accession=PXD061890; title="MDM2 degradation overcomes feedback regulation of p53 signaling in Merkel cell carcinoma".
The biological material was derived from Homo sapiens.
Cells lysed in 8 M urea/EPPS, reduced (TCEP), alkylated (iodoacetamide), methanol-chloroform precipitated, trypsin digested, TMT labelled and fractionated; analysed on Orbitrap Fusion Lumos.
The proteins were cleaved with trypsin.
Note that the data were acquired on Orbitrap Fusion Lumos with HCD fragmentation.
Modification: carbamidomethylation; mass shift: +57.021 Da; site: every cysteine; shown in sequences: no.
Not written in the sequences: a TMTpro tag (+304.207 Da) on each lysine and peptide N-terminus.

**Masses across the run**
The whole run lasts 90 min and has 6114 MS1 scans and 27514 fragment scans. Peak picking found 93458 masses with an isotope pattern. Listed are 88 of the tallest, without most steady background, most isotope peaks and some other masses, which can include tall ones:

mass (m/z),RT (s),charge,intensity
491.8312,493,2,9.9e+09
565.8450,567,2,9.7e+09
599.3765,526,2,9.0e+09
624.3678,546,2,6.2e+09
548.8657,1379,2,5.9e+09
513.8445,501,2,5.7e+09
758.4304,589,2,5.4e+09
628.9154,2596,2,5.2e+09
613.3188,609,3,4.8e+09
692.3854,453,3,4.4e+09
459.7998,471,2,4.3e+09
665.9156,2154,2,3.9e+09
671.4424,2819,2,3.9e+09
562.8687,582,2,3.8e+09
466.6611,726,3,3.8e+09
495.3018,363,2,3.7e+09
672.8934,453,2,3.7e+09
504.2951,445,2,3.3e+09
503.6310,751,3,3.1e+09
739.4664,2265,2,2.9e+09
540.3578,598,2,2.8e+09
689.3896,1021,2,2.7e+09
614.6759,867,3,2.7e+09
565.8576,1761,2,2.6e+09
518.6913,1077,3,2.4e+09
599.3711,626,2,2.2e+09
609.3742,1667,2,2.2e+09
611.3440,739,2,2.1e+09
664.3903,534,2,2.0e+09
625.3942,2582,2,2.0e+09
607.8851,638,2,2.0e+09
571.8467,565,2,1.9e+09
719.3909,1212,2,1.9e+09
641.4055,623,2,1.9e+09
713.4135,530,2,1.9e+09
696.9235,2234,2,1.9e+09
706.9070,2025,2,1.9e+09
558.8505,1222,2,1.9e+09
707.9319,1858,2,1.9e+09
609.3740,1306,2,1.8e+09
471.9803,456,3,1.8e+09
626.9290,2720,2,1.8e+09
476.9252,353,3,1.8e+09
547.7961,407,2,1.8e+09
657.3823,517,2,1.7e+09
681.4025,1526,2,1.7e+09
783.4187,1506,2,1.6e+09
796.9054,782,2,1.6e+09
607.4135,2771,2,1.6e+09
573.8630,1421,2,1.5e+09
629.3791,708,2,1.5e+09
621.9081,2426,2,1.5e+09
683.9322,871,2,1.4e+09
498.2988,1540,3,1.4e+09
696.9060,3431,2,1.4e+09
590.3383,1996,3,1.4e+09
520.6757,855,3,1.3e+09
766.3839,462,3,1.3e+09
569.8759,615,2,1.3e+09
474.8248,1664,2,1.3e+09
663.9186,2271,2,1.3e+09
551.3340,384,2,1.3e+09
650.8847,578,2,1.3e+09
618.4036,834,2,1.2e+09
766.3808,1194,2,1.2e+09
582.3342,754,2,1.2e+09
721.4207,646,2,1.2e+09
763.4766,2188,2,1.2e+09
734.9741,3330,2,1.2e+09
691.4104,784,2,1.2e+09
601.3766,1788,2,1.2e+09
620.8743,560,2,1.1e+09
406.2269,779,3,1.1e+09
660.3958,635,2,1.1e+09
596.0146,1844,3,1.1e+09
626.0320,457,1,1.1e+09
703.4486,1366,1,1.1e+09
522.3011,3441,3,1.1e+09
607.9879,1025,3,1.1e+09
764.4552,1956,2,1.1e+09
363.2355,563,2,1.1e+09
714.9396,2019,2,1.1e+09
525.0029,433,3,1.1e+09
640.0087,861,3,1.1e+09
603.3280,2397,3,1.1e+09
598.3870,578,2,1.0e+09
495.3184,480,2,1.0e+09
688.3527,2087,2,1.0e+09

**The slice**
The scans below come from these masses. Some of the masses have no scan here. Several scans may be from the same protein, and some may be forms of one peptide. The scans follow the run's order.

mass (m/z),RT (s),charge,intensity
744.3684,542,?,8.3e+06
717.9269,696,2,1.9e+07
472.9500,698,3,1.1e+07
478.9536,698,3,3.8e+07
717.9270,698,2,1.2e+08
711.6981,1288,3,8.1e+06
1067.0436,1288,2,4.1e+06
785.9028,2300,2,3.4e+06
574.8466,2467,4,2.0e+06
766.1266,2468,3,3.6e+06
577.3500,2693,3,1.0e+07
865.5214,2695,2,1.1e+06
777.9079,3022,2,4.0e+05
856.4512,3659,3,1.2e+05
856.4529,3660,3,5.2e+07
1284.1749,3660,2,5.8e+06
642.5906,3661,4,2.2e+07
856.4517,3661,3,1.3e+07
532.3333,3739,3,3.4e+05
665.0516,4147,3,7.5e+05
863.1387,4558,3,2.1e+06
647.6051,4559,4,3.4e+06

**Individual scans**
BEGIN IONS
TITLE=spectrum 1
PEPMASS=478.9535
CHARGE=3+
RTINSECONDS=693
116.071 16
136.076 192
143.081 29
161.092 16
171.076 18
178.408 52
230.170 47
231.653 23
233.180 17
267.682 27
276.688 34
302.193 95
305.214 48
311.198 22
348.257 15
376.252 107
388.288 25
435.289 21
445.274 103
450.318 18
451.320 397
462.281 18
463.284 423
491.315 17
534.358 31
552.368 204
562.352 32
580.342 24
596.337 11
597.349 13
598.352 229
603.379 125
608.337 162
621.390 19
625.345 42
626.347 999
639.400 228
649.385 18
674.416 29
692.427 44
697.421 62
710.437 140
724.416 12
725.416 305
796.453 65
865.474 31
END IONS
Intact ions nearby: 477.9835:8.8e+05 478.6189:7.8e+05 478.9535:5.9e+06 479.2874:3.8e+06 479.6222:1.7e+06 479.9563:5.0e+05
ID: ASYVASTK (99%)
Source protein: Catenin alpha-1 (CTNNA1, P35221) (or a close relative)
Marked peaks: 136.076: immonium Y; 267.682: y2-H2O²⁺; 276.688: y2²⁺; 305.214: tag ion; 311.198: y3-H2O²⁺; 348.257: a1; 376.252: b1; 435.289: a2; 445.274: b2-H2O; 451.320: y1; 463.284: b2; 534.358: y2-H2O; 552.368: y2; 598.352: a3; 608.337: b3-H2O; 621.390: y3-H2O; 626.347: b3; 639.400: y3; 692.427: y4-H2O; 697.421: a4; 710.437: y4; 725.416: b4; 796.453: b5; 865.474: b6-H2O

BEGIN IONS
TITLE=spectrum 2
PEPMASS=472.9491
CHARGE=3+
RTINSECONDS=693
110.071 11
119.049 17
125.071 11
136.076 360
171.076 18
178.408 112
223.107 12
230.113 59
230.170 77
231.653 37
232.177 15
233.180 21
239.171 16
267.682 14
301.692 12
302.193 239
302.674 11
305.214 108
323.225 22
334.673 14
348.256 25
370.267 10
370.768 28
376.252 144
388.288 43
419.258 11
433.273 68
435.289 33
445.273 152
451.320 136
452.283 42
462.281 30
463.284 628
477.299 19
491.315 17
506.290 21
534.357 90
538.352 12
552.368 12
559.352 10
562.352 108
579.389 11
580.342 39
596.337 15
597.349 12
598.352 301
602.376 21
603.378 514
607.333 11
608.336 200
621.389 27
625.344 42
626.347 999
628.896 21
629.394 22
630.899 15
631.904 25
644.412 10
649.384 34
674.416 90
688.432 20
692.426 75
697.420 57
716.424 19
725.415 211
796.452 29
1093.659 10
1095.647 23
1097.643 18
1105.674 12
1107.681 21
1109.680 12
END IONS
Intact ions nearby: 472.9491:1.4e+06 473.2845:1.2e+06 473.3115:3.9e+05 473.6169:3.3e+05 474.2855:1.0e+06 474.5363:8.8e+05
Against scan 1, the neutral mass is about 18.01 Da lighter. The peaks in common include that scan's b1, b2, b3, b4, b5 and y1. Shifted by that mass, divided by the ion's charge: that scan's y2 to 534.357, y2²⁺ to 267.682, y3 to 621.389, y4 to 692.426.
ID: ASYVAST(-18.01)K (65%); else ASYVAS(-18.01)TK (25%)
Positional isomers that this scan does not fully resolve.
Source protein: Catenin alpha-1 (CTNNA1, P35221) (or a close relative)
Marked peaks for the first candidate: 136.076: immonium Y; 171.076: ST(-18.01) internal; 267.682: y2²⁺; 302.193: y3-H2O²⁺; 305.214: tag ion; 348.256: a1; 376.252: b1; 435.289: a2; 445.273: b2-H2O; 451.320: y1; 463.284: b2; 534.357: y2; 598.352: a3; 603.378: y3-H2O; 608.336: b3-H2O; 621.389: y3; 626.347: b3; 674.416: y4-H2O; 692.426: y4; 697.420: a4; 725.415: b4; 796.452: b5

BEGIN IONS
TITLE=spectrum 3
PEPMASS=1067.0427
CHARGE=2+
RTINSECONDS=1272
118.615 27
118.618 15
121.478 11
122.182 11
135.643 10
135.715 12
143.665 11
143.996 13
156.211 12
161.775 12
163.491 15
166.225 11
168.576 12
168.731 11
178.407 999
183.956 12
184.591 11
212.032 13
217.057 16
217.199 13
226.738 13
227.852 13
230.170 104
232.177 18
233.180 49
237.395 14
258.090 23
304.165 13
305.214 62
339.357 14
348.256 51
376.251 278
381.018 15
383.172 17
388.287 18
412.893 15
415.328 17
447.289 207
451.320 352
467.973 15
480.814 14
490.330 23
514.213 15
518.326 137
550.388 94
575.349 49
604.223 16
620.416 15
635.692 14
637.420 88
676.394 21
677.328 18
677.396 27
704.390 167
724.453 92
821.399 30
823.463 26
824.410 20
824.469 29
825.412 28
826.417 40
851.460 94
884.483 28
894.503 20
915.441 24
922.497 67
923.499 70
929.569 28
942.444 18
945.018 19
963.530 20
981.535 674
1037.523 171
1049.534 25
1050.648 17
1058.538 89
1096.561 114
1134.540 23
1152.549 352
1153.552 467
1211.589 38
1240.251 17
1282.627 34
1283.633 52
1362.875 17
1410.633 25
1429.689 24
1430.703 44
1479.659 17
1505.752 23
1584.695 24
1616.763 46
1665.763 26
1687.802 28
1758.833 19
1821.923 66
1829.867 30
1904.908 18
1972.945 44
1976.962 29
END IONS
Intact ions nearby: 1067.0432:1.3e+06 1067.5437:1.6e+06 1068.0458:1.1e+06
ID: AAAGEFADDPCSSVK (99%)
Source protein: Catenin alpha-1 (CTNNA1, P35221)
Marked peaks: 258.090: PC internal; 305.214: tag ion; 348.256: a1; 376.251: b1; 447.289: b2; 451.320: y1; 490.330: a3; 518.326: b3; 550.388: y2; 575.349: b4; 637.420: y3; 676.394: a5; 704.390: b5; 724.453: y4; 823.463: a6; 851.460: b6; 884.483: y5; 894.503: a7; 922.497: b7; 923.499: b7+i; 963.530: y6-H2O; 981.535: y6; 1037.523: b8; 1058.538: p-NH3²⁺; 1096.561: y7; 1134.540: b9-H2O; 1152.549: b9; 1153.552: b9+i; 1211.589: y8; 1282.627: y9; 1283.633: y9+i; 1429.689: y10

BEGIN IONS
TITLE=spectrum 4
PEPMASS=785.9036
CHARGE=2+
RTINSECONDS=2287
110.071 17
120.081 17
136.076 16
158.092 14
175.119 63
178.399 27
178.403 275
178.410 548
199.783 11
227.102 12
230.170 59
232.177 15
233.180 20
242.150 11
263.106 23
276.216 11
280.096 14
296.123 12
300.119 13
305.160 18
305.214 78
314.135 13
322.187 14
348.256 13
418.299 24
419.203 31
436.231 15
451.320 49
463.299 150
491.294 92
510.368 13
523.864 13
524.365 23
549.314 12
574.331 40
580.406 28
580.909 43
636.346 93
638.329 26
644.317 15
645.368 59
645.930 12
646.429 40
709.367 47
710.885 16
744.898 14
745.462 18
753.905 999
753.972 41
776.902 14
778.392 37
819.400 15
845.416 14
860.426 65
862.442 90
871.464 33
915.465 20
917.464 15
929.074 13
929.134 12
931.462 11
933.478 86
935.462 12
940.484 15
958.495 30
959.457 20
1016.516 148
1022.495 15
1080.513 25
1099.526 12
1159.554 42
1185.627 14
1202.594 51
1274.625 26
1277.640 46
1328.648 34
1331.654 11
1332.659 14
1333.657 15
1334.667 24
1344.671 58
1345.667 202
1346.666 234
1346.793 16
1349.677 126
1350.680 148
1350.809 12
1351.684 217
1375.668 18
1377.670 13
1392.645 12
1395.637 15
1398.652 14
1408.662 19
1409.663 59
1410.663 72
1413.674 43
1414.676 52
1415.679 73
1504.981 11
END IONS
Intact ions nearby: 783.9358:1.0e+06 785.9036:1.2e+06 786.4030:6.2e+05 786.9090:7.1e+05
ID: WM(+15.99)APESINFR (99%)
Source protein: Focal adhesion kinase 1 (PTK2, Q05397)
Marked peaks: 120.081: immonium F; 158.092: y1-NH3; 175.119: y1; 305.160: y2-NH3; 305.214: tag ion; 322.187: y2; 419.203: y3-NH3; 436.231: y3; 463.299: a1; 491.294: b1; 549.314: y4; 574.331: b2-CH4SO; 636.346: y5; 638.329: b2; 645.368: b3-CH4SO; 709.367: b3; 753.905: p-CH4SO²⁺; 776.902: p-H2O²⁺; 845.416: y7-NH3; 862.442: y7; 871.464: b5-CH4SO; 915.465: y8-H2O; 933.478: y8; 935.462: b5; 958.495: b6-CH4SO; 1016.516: y9-CH4SO; 1022.495: b6; 1080.513: y9; 1185.627: b8-CH4SO

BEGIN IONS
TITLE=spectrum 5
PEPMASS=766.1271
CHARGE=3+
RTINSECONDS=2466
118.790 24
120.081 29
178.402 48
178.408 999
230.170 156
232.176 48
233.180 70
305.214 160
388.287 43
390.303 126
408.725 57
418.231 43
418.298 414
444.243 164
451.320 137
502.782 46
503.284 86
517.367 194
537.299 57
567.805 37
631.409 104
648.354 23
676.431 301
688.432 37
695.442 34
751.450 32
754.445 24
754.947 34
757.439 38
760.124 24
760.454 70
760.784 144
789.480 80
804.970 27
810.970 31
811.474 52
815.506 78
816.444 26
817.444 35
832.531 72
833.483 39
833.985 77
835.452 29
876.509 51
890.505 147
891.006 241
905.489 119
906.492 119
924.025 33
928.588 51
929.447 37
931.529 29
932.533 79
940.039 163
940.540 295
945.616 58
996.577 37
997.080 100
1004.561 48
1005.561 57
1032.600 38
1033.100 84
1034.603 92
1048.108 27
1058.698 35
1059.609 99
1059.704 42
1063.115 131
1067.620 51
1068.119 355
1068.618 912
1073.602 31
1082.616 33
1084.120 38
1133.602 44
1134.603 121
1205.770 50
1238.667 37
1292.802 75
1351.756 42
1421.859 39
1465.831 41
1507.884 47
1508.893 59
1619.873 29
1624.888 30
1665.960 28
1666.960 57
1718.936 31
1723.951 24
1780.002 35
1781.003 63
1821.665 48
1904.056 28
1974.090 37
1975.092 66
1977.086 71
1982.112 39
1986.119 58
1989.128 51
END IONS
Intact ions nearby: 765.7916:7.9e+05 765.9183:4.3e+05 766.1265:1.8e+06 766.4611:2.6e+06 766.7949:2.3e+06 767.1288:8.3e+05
ID: LVNGTSQSFIIRPQK (99%)
Source protein: Focal adhesion kinase 1 (PTK2, Q05397)
Marked peaks: 120.081: immonium F; 305.214: tag ion; 390.303: a1; 418.298: b1; 451.320: y1; 517.367: b2; 631.409: b3; 676.431: y3; 688.432: b4; 754.445: y10²⁺; 754.947: y10²⁺+i; 760.124: p-H2O³⁺; 760.454: p-NH3³⁺; 760.784: p-NH3³⁺+i; 789.480: b5; 804.970: y11²⁺; 810.970: b12²⁺; 811.474: b12²⁺+i; 815.506: y4-NH3; 832.531: y4; 833.483: y12²⁺; 833.985: y12²⁺+i; 876.509: b6; 890.505: y13²⁺; 891.006: y13²⁺+i; 928.588: y5-NH3; 931.529: y14-NH3²⁺; 940.039: y14²⁺; 940.540: y14²⁺+i; 945.616: y5; 1004.561: b7; 1005.561: b7+i; 1058.698: y6; 1059.704: y6+i; 1205.770: y7; 1238.667: b9; 1292.802: y8; 1351.756: b10; 1507.884: y10; 1508.893: y10+i; 1665.960: y12; 1780.002: y13; 1781.003: y13+i

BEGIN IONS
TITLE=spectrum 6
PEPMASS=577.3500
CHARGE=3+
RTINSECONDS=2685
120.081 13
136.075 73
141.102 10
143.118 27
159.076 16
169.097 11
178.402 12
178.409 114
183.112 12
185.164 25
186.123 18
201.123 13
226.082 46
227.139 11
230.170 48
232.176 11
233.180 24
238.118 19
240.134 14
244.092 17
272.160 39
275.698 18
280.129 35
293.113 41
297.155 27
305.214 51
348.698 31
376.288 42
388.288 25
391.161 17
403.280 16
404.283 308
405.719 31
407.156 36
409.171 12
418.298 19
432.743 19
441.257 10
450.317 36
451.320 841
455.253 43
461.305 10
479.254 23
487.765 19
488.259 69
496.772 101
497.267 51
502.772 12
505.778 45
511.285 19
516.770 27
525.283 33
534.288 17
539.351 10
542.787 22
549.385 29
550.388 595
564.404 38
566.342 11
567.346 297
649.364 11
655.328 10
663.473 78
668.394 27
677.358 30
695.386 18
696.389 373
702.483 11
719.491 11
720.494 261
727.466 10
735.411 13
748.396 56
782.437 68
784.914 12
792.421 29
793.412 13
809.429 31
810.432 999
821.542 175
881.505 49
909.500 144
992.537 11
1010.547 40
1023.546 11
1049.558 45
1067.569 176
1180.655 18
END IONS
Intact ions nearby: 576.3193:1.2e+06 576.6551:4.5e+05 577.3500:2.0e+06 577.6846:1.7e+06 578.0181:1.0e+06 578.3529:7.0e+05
ID: VYENVTGLVK (99%)
Source protein: Focal adhesion kinase 1 (PTK2, Q05397)
Marked peaks: 136.075: immonium Y; 159.076: TG internal; 183.112: VT-H2O internal; 201.123: VT internal; 226.082: EN-H2O internal; 244.092: EN internal; 272.160: TGL internal; 275.698: y2²⁺; 293.113: YE internal; 305.214: tag ion; 376.288: a1; 404.283: b1; 407.156: YEN internal; 451.320: y1; 539.351: a2; 550.388: y2; 567.346: b2; 663.473: y3; 668.394: a3; 696.389: b3; 702.483: y4-H2O; 720.494: y4; 782.437: a4; 792.421: b4-H2O; 793.412: b4-NH3; 810.432: b4; 821.542: y5; 881.505: a5; 909.500: b5; 992.537: b6-H2O; 1010.547: b6; 1049.558: b7-H2O; 1067.569: b7; 1180.655: b8

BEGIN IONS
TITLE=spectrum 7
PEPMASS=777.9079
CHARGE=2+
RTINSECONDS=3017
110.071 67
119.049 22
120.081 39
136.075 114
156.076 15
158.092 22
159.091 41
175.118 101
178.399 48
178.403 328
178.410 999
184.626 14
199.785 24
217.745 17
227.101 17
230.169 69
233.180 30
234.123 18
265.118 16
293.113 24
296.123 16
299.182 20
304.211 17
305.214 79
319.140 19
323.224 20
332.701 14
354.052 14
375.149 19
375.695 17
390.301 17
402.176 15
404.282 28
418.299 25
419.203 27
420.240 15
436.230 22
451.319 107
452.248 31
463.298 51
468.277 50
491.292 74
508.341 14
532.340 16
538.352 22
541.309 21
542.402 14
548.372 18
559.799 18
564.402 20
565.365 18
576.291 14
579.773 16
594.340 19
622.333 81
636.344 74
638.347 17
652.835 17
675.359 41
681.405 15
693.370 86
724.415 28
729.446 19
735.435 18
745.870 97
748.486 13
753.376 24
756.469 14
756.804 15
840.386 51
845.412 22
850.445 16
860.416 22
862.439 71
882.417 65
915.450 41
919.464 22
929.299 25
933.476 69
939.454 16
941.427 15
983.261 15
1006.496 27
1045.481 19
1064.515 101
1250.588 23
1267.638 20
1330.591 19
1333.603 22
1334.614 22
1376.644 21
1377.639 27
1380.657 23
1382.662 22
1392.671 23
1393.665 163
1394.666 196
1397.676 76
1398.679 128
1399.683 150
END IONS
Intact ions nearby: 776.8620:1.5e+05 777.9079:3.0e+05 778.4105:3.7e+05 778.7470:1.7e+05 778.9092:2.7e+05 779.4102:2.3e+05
Against scan 4, this peptide measures about 15.99 Da lighter. The peaks in common include that scan's b1, y1, y3, y5, y7 and y8. Moved by the same mass: that scan's b2 to 622.333, b3 to 693.370, b5 to 919.464, b6 to 1006.496, y9 to 1064.515.
ID: WMAPESINFR (99%)
Source protein: Focal adhesion kinase 1 (PTK2, Q05397)
Marked peaks: 120.081: immonium F; 158.092: y1-NH3; 159.091: immonium W; 175.118: y1; 305.214: tag ion; 419.203: y3-NH3; 436.230: y3; 463.298: a1; 491.292: b1; 594.340: a2; 622.333: b2; 636.344: y5; 675.359: b3-H2O; 693.370: b3; 845.412: y7-NH3; 862.439: y7; 919.464: b5; 933.476: y8; 1006.496: b6; 1064.515: y9

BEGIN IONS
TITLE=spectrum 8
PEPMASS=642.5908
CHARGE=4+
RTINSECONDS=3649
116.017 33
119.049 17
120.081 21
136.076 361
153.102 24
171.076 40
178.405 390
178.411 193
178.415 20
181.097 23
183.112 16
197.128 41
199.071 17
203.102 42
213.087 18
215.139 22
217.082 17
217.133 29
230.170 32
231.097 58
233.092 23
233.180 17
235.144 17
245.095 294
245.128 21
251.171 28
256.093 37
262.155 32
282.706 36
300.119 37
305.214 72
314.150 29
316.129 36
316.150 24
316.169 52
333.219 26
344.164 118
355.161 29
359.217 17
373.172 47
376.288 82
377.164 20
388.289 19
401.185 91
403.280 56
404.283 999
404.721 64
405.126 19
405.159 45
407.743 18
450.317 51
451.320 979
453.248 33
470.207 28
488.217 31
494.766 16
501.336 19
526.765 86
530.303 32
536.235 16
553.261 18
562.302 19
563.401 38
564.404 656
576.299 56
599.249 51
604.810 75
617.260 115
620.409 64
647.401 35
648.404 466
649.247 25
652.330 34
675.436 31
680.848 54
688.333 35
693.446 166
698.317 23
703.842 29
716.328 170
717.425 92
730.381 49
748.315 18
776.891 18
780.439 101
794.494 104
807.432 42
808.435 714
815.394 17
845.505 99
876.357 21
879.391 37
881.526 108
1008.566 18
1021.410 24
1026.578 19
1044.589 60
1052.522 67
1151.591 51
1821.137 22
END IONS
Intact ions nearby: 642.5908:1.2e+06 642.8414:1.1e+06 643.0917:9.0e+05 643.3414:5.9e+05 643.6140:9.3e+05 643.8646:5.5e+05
ID: VPFCPM(+15.99)VGSEVYSTEIK (99%)
Source protein: RuvB-like 1 (RUVBL1, Q9Y265)
Marked peaks: 120.081: immonium F; 136.076: immonium Y; 199.071: SE-H2O internal; 203.102: TE-CO internal; 213.087: TE-H2O internal; 217.082: SE internal; 217.133: PF-CO internal; 231.097: TE internal; 245.095: PM(+15.99) internal; 245.128: PF internal; 282.706: y2²⁺; 305.214: tag ion; 316.150: SEV internal; 344.164: PM(+15.99)V internal; 373.172: VGSE internal; 376.288: a1; 401.185: PM(+15.99)VG internal; 404.283: b1; 405.126: CPM(+15.99) internal; 405.159: PFC internal; 451.320: y1; 488.217: PM(+15.99)VGS internal; 501.336: b2; 564.404: y2; 617.260: PM(+15.99)VGSE internal; 620.409: a3; 648.404: b3; 649.247: PFCPM(+15.99) internal; 675.436: y3-H2O; 693.446: y3; 748.315: PFCPM(+15.99)V internal; 780.439: a4; 794.494: y4; 808.435: b4; 881.526: y5; 1026.578: y6-H2O; 1044.589: y6; 1052.522: b6; 1151.591: b7

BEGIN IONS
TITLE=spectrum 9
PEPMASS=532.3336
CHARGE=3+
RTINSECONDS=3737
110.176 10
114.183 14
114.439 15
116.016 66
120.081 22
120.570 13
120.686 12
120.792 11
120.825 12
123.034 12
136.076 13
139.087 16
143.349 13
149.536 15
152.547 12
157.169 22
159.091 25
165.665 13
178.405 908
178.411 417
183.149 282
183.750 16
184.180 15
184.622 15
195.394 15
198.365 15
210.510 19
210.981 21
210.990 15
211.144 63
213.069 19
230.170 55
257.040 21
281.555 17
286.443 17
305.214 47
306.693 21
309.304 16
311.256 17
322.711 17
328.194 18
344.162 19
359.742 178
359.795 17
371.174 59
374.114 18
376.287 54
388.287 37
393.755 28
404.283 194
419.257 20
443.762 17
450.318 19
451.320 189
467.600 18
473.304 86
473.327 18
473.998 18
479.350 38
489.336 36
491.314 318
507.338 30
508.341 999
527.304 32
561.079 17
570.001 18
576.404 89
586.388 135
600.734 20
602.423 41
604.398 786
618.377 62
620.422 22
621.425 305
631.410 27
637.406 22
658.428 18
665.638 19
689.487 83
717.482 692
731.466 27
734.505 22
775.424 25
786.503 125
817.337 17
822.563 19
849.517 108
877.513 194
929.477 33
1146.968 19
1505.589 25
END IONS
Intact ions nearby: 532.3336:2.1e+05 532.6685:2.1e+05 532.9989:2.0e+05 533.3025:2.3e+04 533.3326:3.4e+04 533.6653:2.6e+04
ID: VSLLCPLGK (99%)
Source protein: E3 SUMO-protein ligase PIAS1 (PIAS1, O75925)
Marked peaks: 183.149: PL-CO internal; 211.144: PL internal; 305.214: tag ion; 359.742: y4²⁺; 371.174: LCP internal; 376.287: a1; 404.283: b1; 451.320: y1; 473.304: b2-H2O; 491.314: b2; 508.341: y2; 576.404: a3; 586.388: b3-H2O; 604.398: b3; 621.425: y3; 689.487: a4; 717.482: b4; 849.517: a5; 877.513: b5

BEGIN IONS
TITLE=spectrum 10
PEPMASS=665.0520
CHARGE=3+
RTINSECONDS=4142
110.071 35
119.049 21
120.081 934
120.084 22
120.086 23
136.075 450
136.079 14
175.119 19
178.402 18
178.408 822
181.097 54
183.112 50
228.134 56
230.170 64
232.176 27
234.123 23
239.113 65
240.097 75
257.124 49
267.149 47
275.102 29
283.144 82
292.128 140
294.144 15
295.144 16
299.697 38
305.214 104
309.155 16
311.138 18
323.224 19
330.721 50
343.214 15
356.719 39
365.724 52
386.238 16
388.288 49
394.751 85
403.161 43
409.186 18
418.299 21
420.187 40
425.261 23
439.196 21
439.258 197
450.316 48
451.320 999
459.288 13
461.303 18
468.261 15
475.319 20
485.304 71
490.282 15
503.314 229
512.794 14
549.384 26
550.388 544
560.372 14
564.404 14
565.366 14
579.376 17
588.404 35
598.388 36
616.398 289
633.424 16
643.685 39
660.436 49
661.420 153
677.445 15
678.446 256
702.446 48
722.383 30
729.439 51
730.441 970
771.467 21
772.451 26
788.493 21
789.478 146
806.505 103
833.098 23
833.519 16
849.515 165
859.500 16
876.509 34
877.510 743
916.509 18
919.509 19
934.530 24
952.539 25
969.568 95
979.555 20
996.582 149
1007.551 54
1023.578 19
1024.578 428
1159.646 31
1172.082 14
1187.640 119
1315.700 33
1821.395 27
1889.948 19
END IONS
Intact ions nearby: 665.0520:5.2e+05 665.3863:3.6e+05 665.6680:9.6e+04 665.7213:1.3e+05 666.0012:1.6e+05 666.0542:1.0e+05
ID: PTLNFFYQQVK (99%)
Source protein: Focal adhesion kinase 1 (PTK2, Q05397)
Marked peaks: 120.081: immonium F; 136.075: immonium Y; 228.134: LN internal; 257.124: QQ internal; 267.149: FF-CO internal; 283.144: FY-CO internal; 292.128: YQ internal; 295.144: FF internal; 305.214: tag ion; 311.138: FY internal; 409.186: NFF internal; 420.187: YQQ internal; 439.196: FYQ internal; 451.320: y1; 475.319: a2; 485.304: b2-H2O; 503.314: b2; 550.388: y2; 588.404: a3; 598.388: b3-H2O; 616.398: b3; 660.436: y3-H2O; 661.420: y3-NH3; 678.446: y3; 702.446: a4; 730.441: b4; 788.493: y4-H2O; 789.478: y4-NH3; 806.505: y4; 849.515: a5; 859.500: b5-H2O; 877.510: b5; 952.539: y5-NH3; 969.568: y5; 996.582: a6; 1007.551: b6-NH3; 1024.578: b6; 1159.646: a7; 1187.640: b7; 1315.700: b8

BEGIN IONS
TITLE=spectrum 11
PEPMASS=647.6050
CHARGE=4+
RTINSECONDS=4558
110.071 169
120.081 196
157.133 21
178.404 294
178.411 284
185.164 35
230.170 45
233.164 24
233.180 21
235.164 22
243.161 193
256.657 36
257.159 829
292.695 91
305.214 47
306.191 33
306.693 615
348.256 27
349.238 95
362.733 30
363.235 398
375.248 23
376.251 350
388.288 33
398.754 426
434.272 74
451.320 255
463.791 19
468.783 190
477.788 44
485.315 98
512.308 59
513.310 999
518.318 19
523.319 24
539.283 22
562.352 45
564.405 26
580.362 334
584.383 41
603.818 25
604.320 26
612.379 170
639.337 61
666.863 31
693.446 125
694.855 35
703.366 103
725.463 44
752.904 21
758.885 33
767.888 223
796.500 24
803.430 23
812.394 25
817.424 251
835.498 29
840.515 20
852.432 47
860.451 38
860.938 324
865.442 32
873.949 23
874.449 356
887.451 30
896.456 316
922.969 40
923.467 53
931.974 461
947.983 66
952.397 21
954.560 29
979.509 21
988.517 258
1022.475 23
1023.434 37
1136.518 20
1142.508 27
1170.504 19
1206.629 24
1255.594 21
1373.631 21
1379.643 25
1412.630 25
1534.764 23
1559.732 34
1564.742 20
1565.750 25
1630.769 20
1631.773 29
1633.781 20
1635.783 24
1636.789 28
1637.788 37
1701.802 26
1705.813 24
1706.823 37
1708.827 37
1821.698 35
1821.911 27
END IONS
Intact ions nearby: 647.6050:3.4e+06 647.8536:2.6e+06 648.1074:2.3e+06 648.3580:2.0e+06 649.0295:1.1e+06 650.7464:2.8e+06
ID: AHVLAASVEQATENFLEK and a sodium ion in place of a proton (+21.982 Da), position not fixed by the fragments (90%)
Source protein: Catenin alpha-1 (CTNNA1, P35221)
Marked peaks: 110.071: immonium H; 120.081: immonium F; 257.159: b2²⁺; 305.214: tag ion; 306.693: b3²⁺; 348.256: a1; 363.235: b4²⁺; 376.251: b1; 398.754: b5²⁺; 434.272: b6²⁺; 451.320: y1; 468.783: b7-H2O²⁺; 477.788: b7²⁺; 485.315: a2; 513.310: b2; 518.318: b8-H2O²⁺; 562.352: y2-H2O; 580.362: y2; 584.383: a3; 603.818: y7²⁺; 604.320: y7²⁺+i; 612.379: b3; 639.337: y8²⁺; 693.446: y3; 694.855: y9-NH3²⁺; 703.366: y9²⁺; 725.463: b4; 758.885: y10-H2O²⁺; 767.888: y10²⁺; 796.500: b5; 817.424: b13²⁺; 840.515: y4; 852.432: y12-NH3²⁺; 860.938: y12²⁺; 865.442: b14-H2O²⁺; 874.449: b14²⁺; 887.451: y13-H2O²⁺; 896.456: y13²⁺; 922.969: y14-H2O²⁺; 923.467: y14-NH3²⁺; 931.974: y14²⁺; 947.983: b15²⁺; 979.509: y15-H2O²⁺; 988.517: y15²⁺; 1206.629: y7; 1534.764: y10

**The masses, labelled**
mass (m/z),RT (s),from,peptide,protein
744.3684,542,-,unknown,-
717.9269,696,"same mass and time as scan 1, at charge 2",ASYVASTK,CTNNA1 (or a close relative)
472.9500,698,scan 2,ASYVAST(-18.01)K (site uncertain),CTNNA1 (or a close relative)
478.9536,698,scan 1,ASYVASTK,CTNNA1 (or a close relative)
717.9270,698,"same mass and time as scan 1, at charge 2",ASYVASTK,CTNNA1 (or a close relative)
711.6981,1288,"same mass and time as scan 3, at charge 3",AAAGEFADDPCSSVK,CTNNA1
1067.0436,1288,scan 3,AAAGEFADDPCSSVK,CTNNA1
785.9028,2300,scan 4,WM(+15.99)APESINFR,PTK2
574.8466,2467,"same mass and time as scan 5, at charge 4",LVNGTSQSFIIRPQK,PTK2
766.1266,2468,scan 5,LVNGTSQSFIIRPQK,PTK2
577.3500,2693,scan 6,VYENVTGLVK,PTK2
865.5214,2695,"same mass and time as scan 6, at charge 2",VYENVTGLVK,PTK2
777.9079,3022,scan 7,WMAPESINFR,PTK2
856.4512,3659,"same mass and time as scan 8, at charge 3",VPFCPM(+15.99)VGSEVYSTEIK,RUVBL1
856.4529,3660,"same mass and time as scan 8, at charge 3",VPFCPM(+15.99)VGSEVYSTEIK,RUVBL1
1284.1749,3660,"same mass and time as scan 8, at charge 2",VPFCPM(+15.99)VGSEVYSTEIK,RUVBL1
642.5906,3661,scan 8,VPFCPM(+15.99)VGSEVYSTEIK,RUVBL1
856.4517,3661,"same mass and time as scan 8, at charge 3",VPFCPM(+15.99)VGSEVYSTEIK,RUVBL1
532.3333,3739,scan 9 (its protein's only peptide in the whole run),VSLLCPLGK,PIAS1 (rests on one peptide)
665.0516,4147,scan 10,PTLNFFYQQVK,PTK2
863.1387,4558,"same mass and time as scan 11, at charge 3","AHVLAASVEQATENFLEK, carrying a sodium ion in place of a proton (+21.982 Da) at an undetermined site",CTNNA1
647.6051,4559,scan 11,AHVLAASVEQATENFLEK with a sodium ion in place of a proton (+21.982 Da) (unlocalised),CTNNA1

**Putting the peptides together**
- Scans 1, 2, 3 and 11: 3 peptides of Catenin alpha-1 (CTNNA1, P35221). These scans cover residues 58-75, 106-120 and 835-842 of its 906 residues. 1 of the peptides could also come from a close relative.
- Scans 4, 5, 6, 7 and 10: 4 peptides of Focal adhesion kinase 1 (PTK2, Q05397). These scans cover residues 142-152, 350-364, 588-597 and 924-933 of its 1052 residues.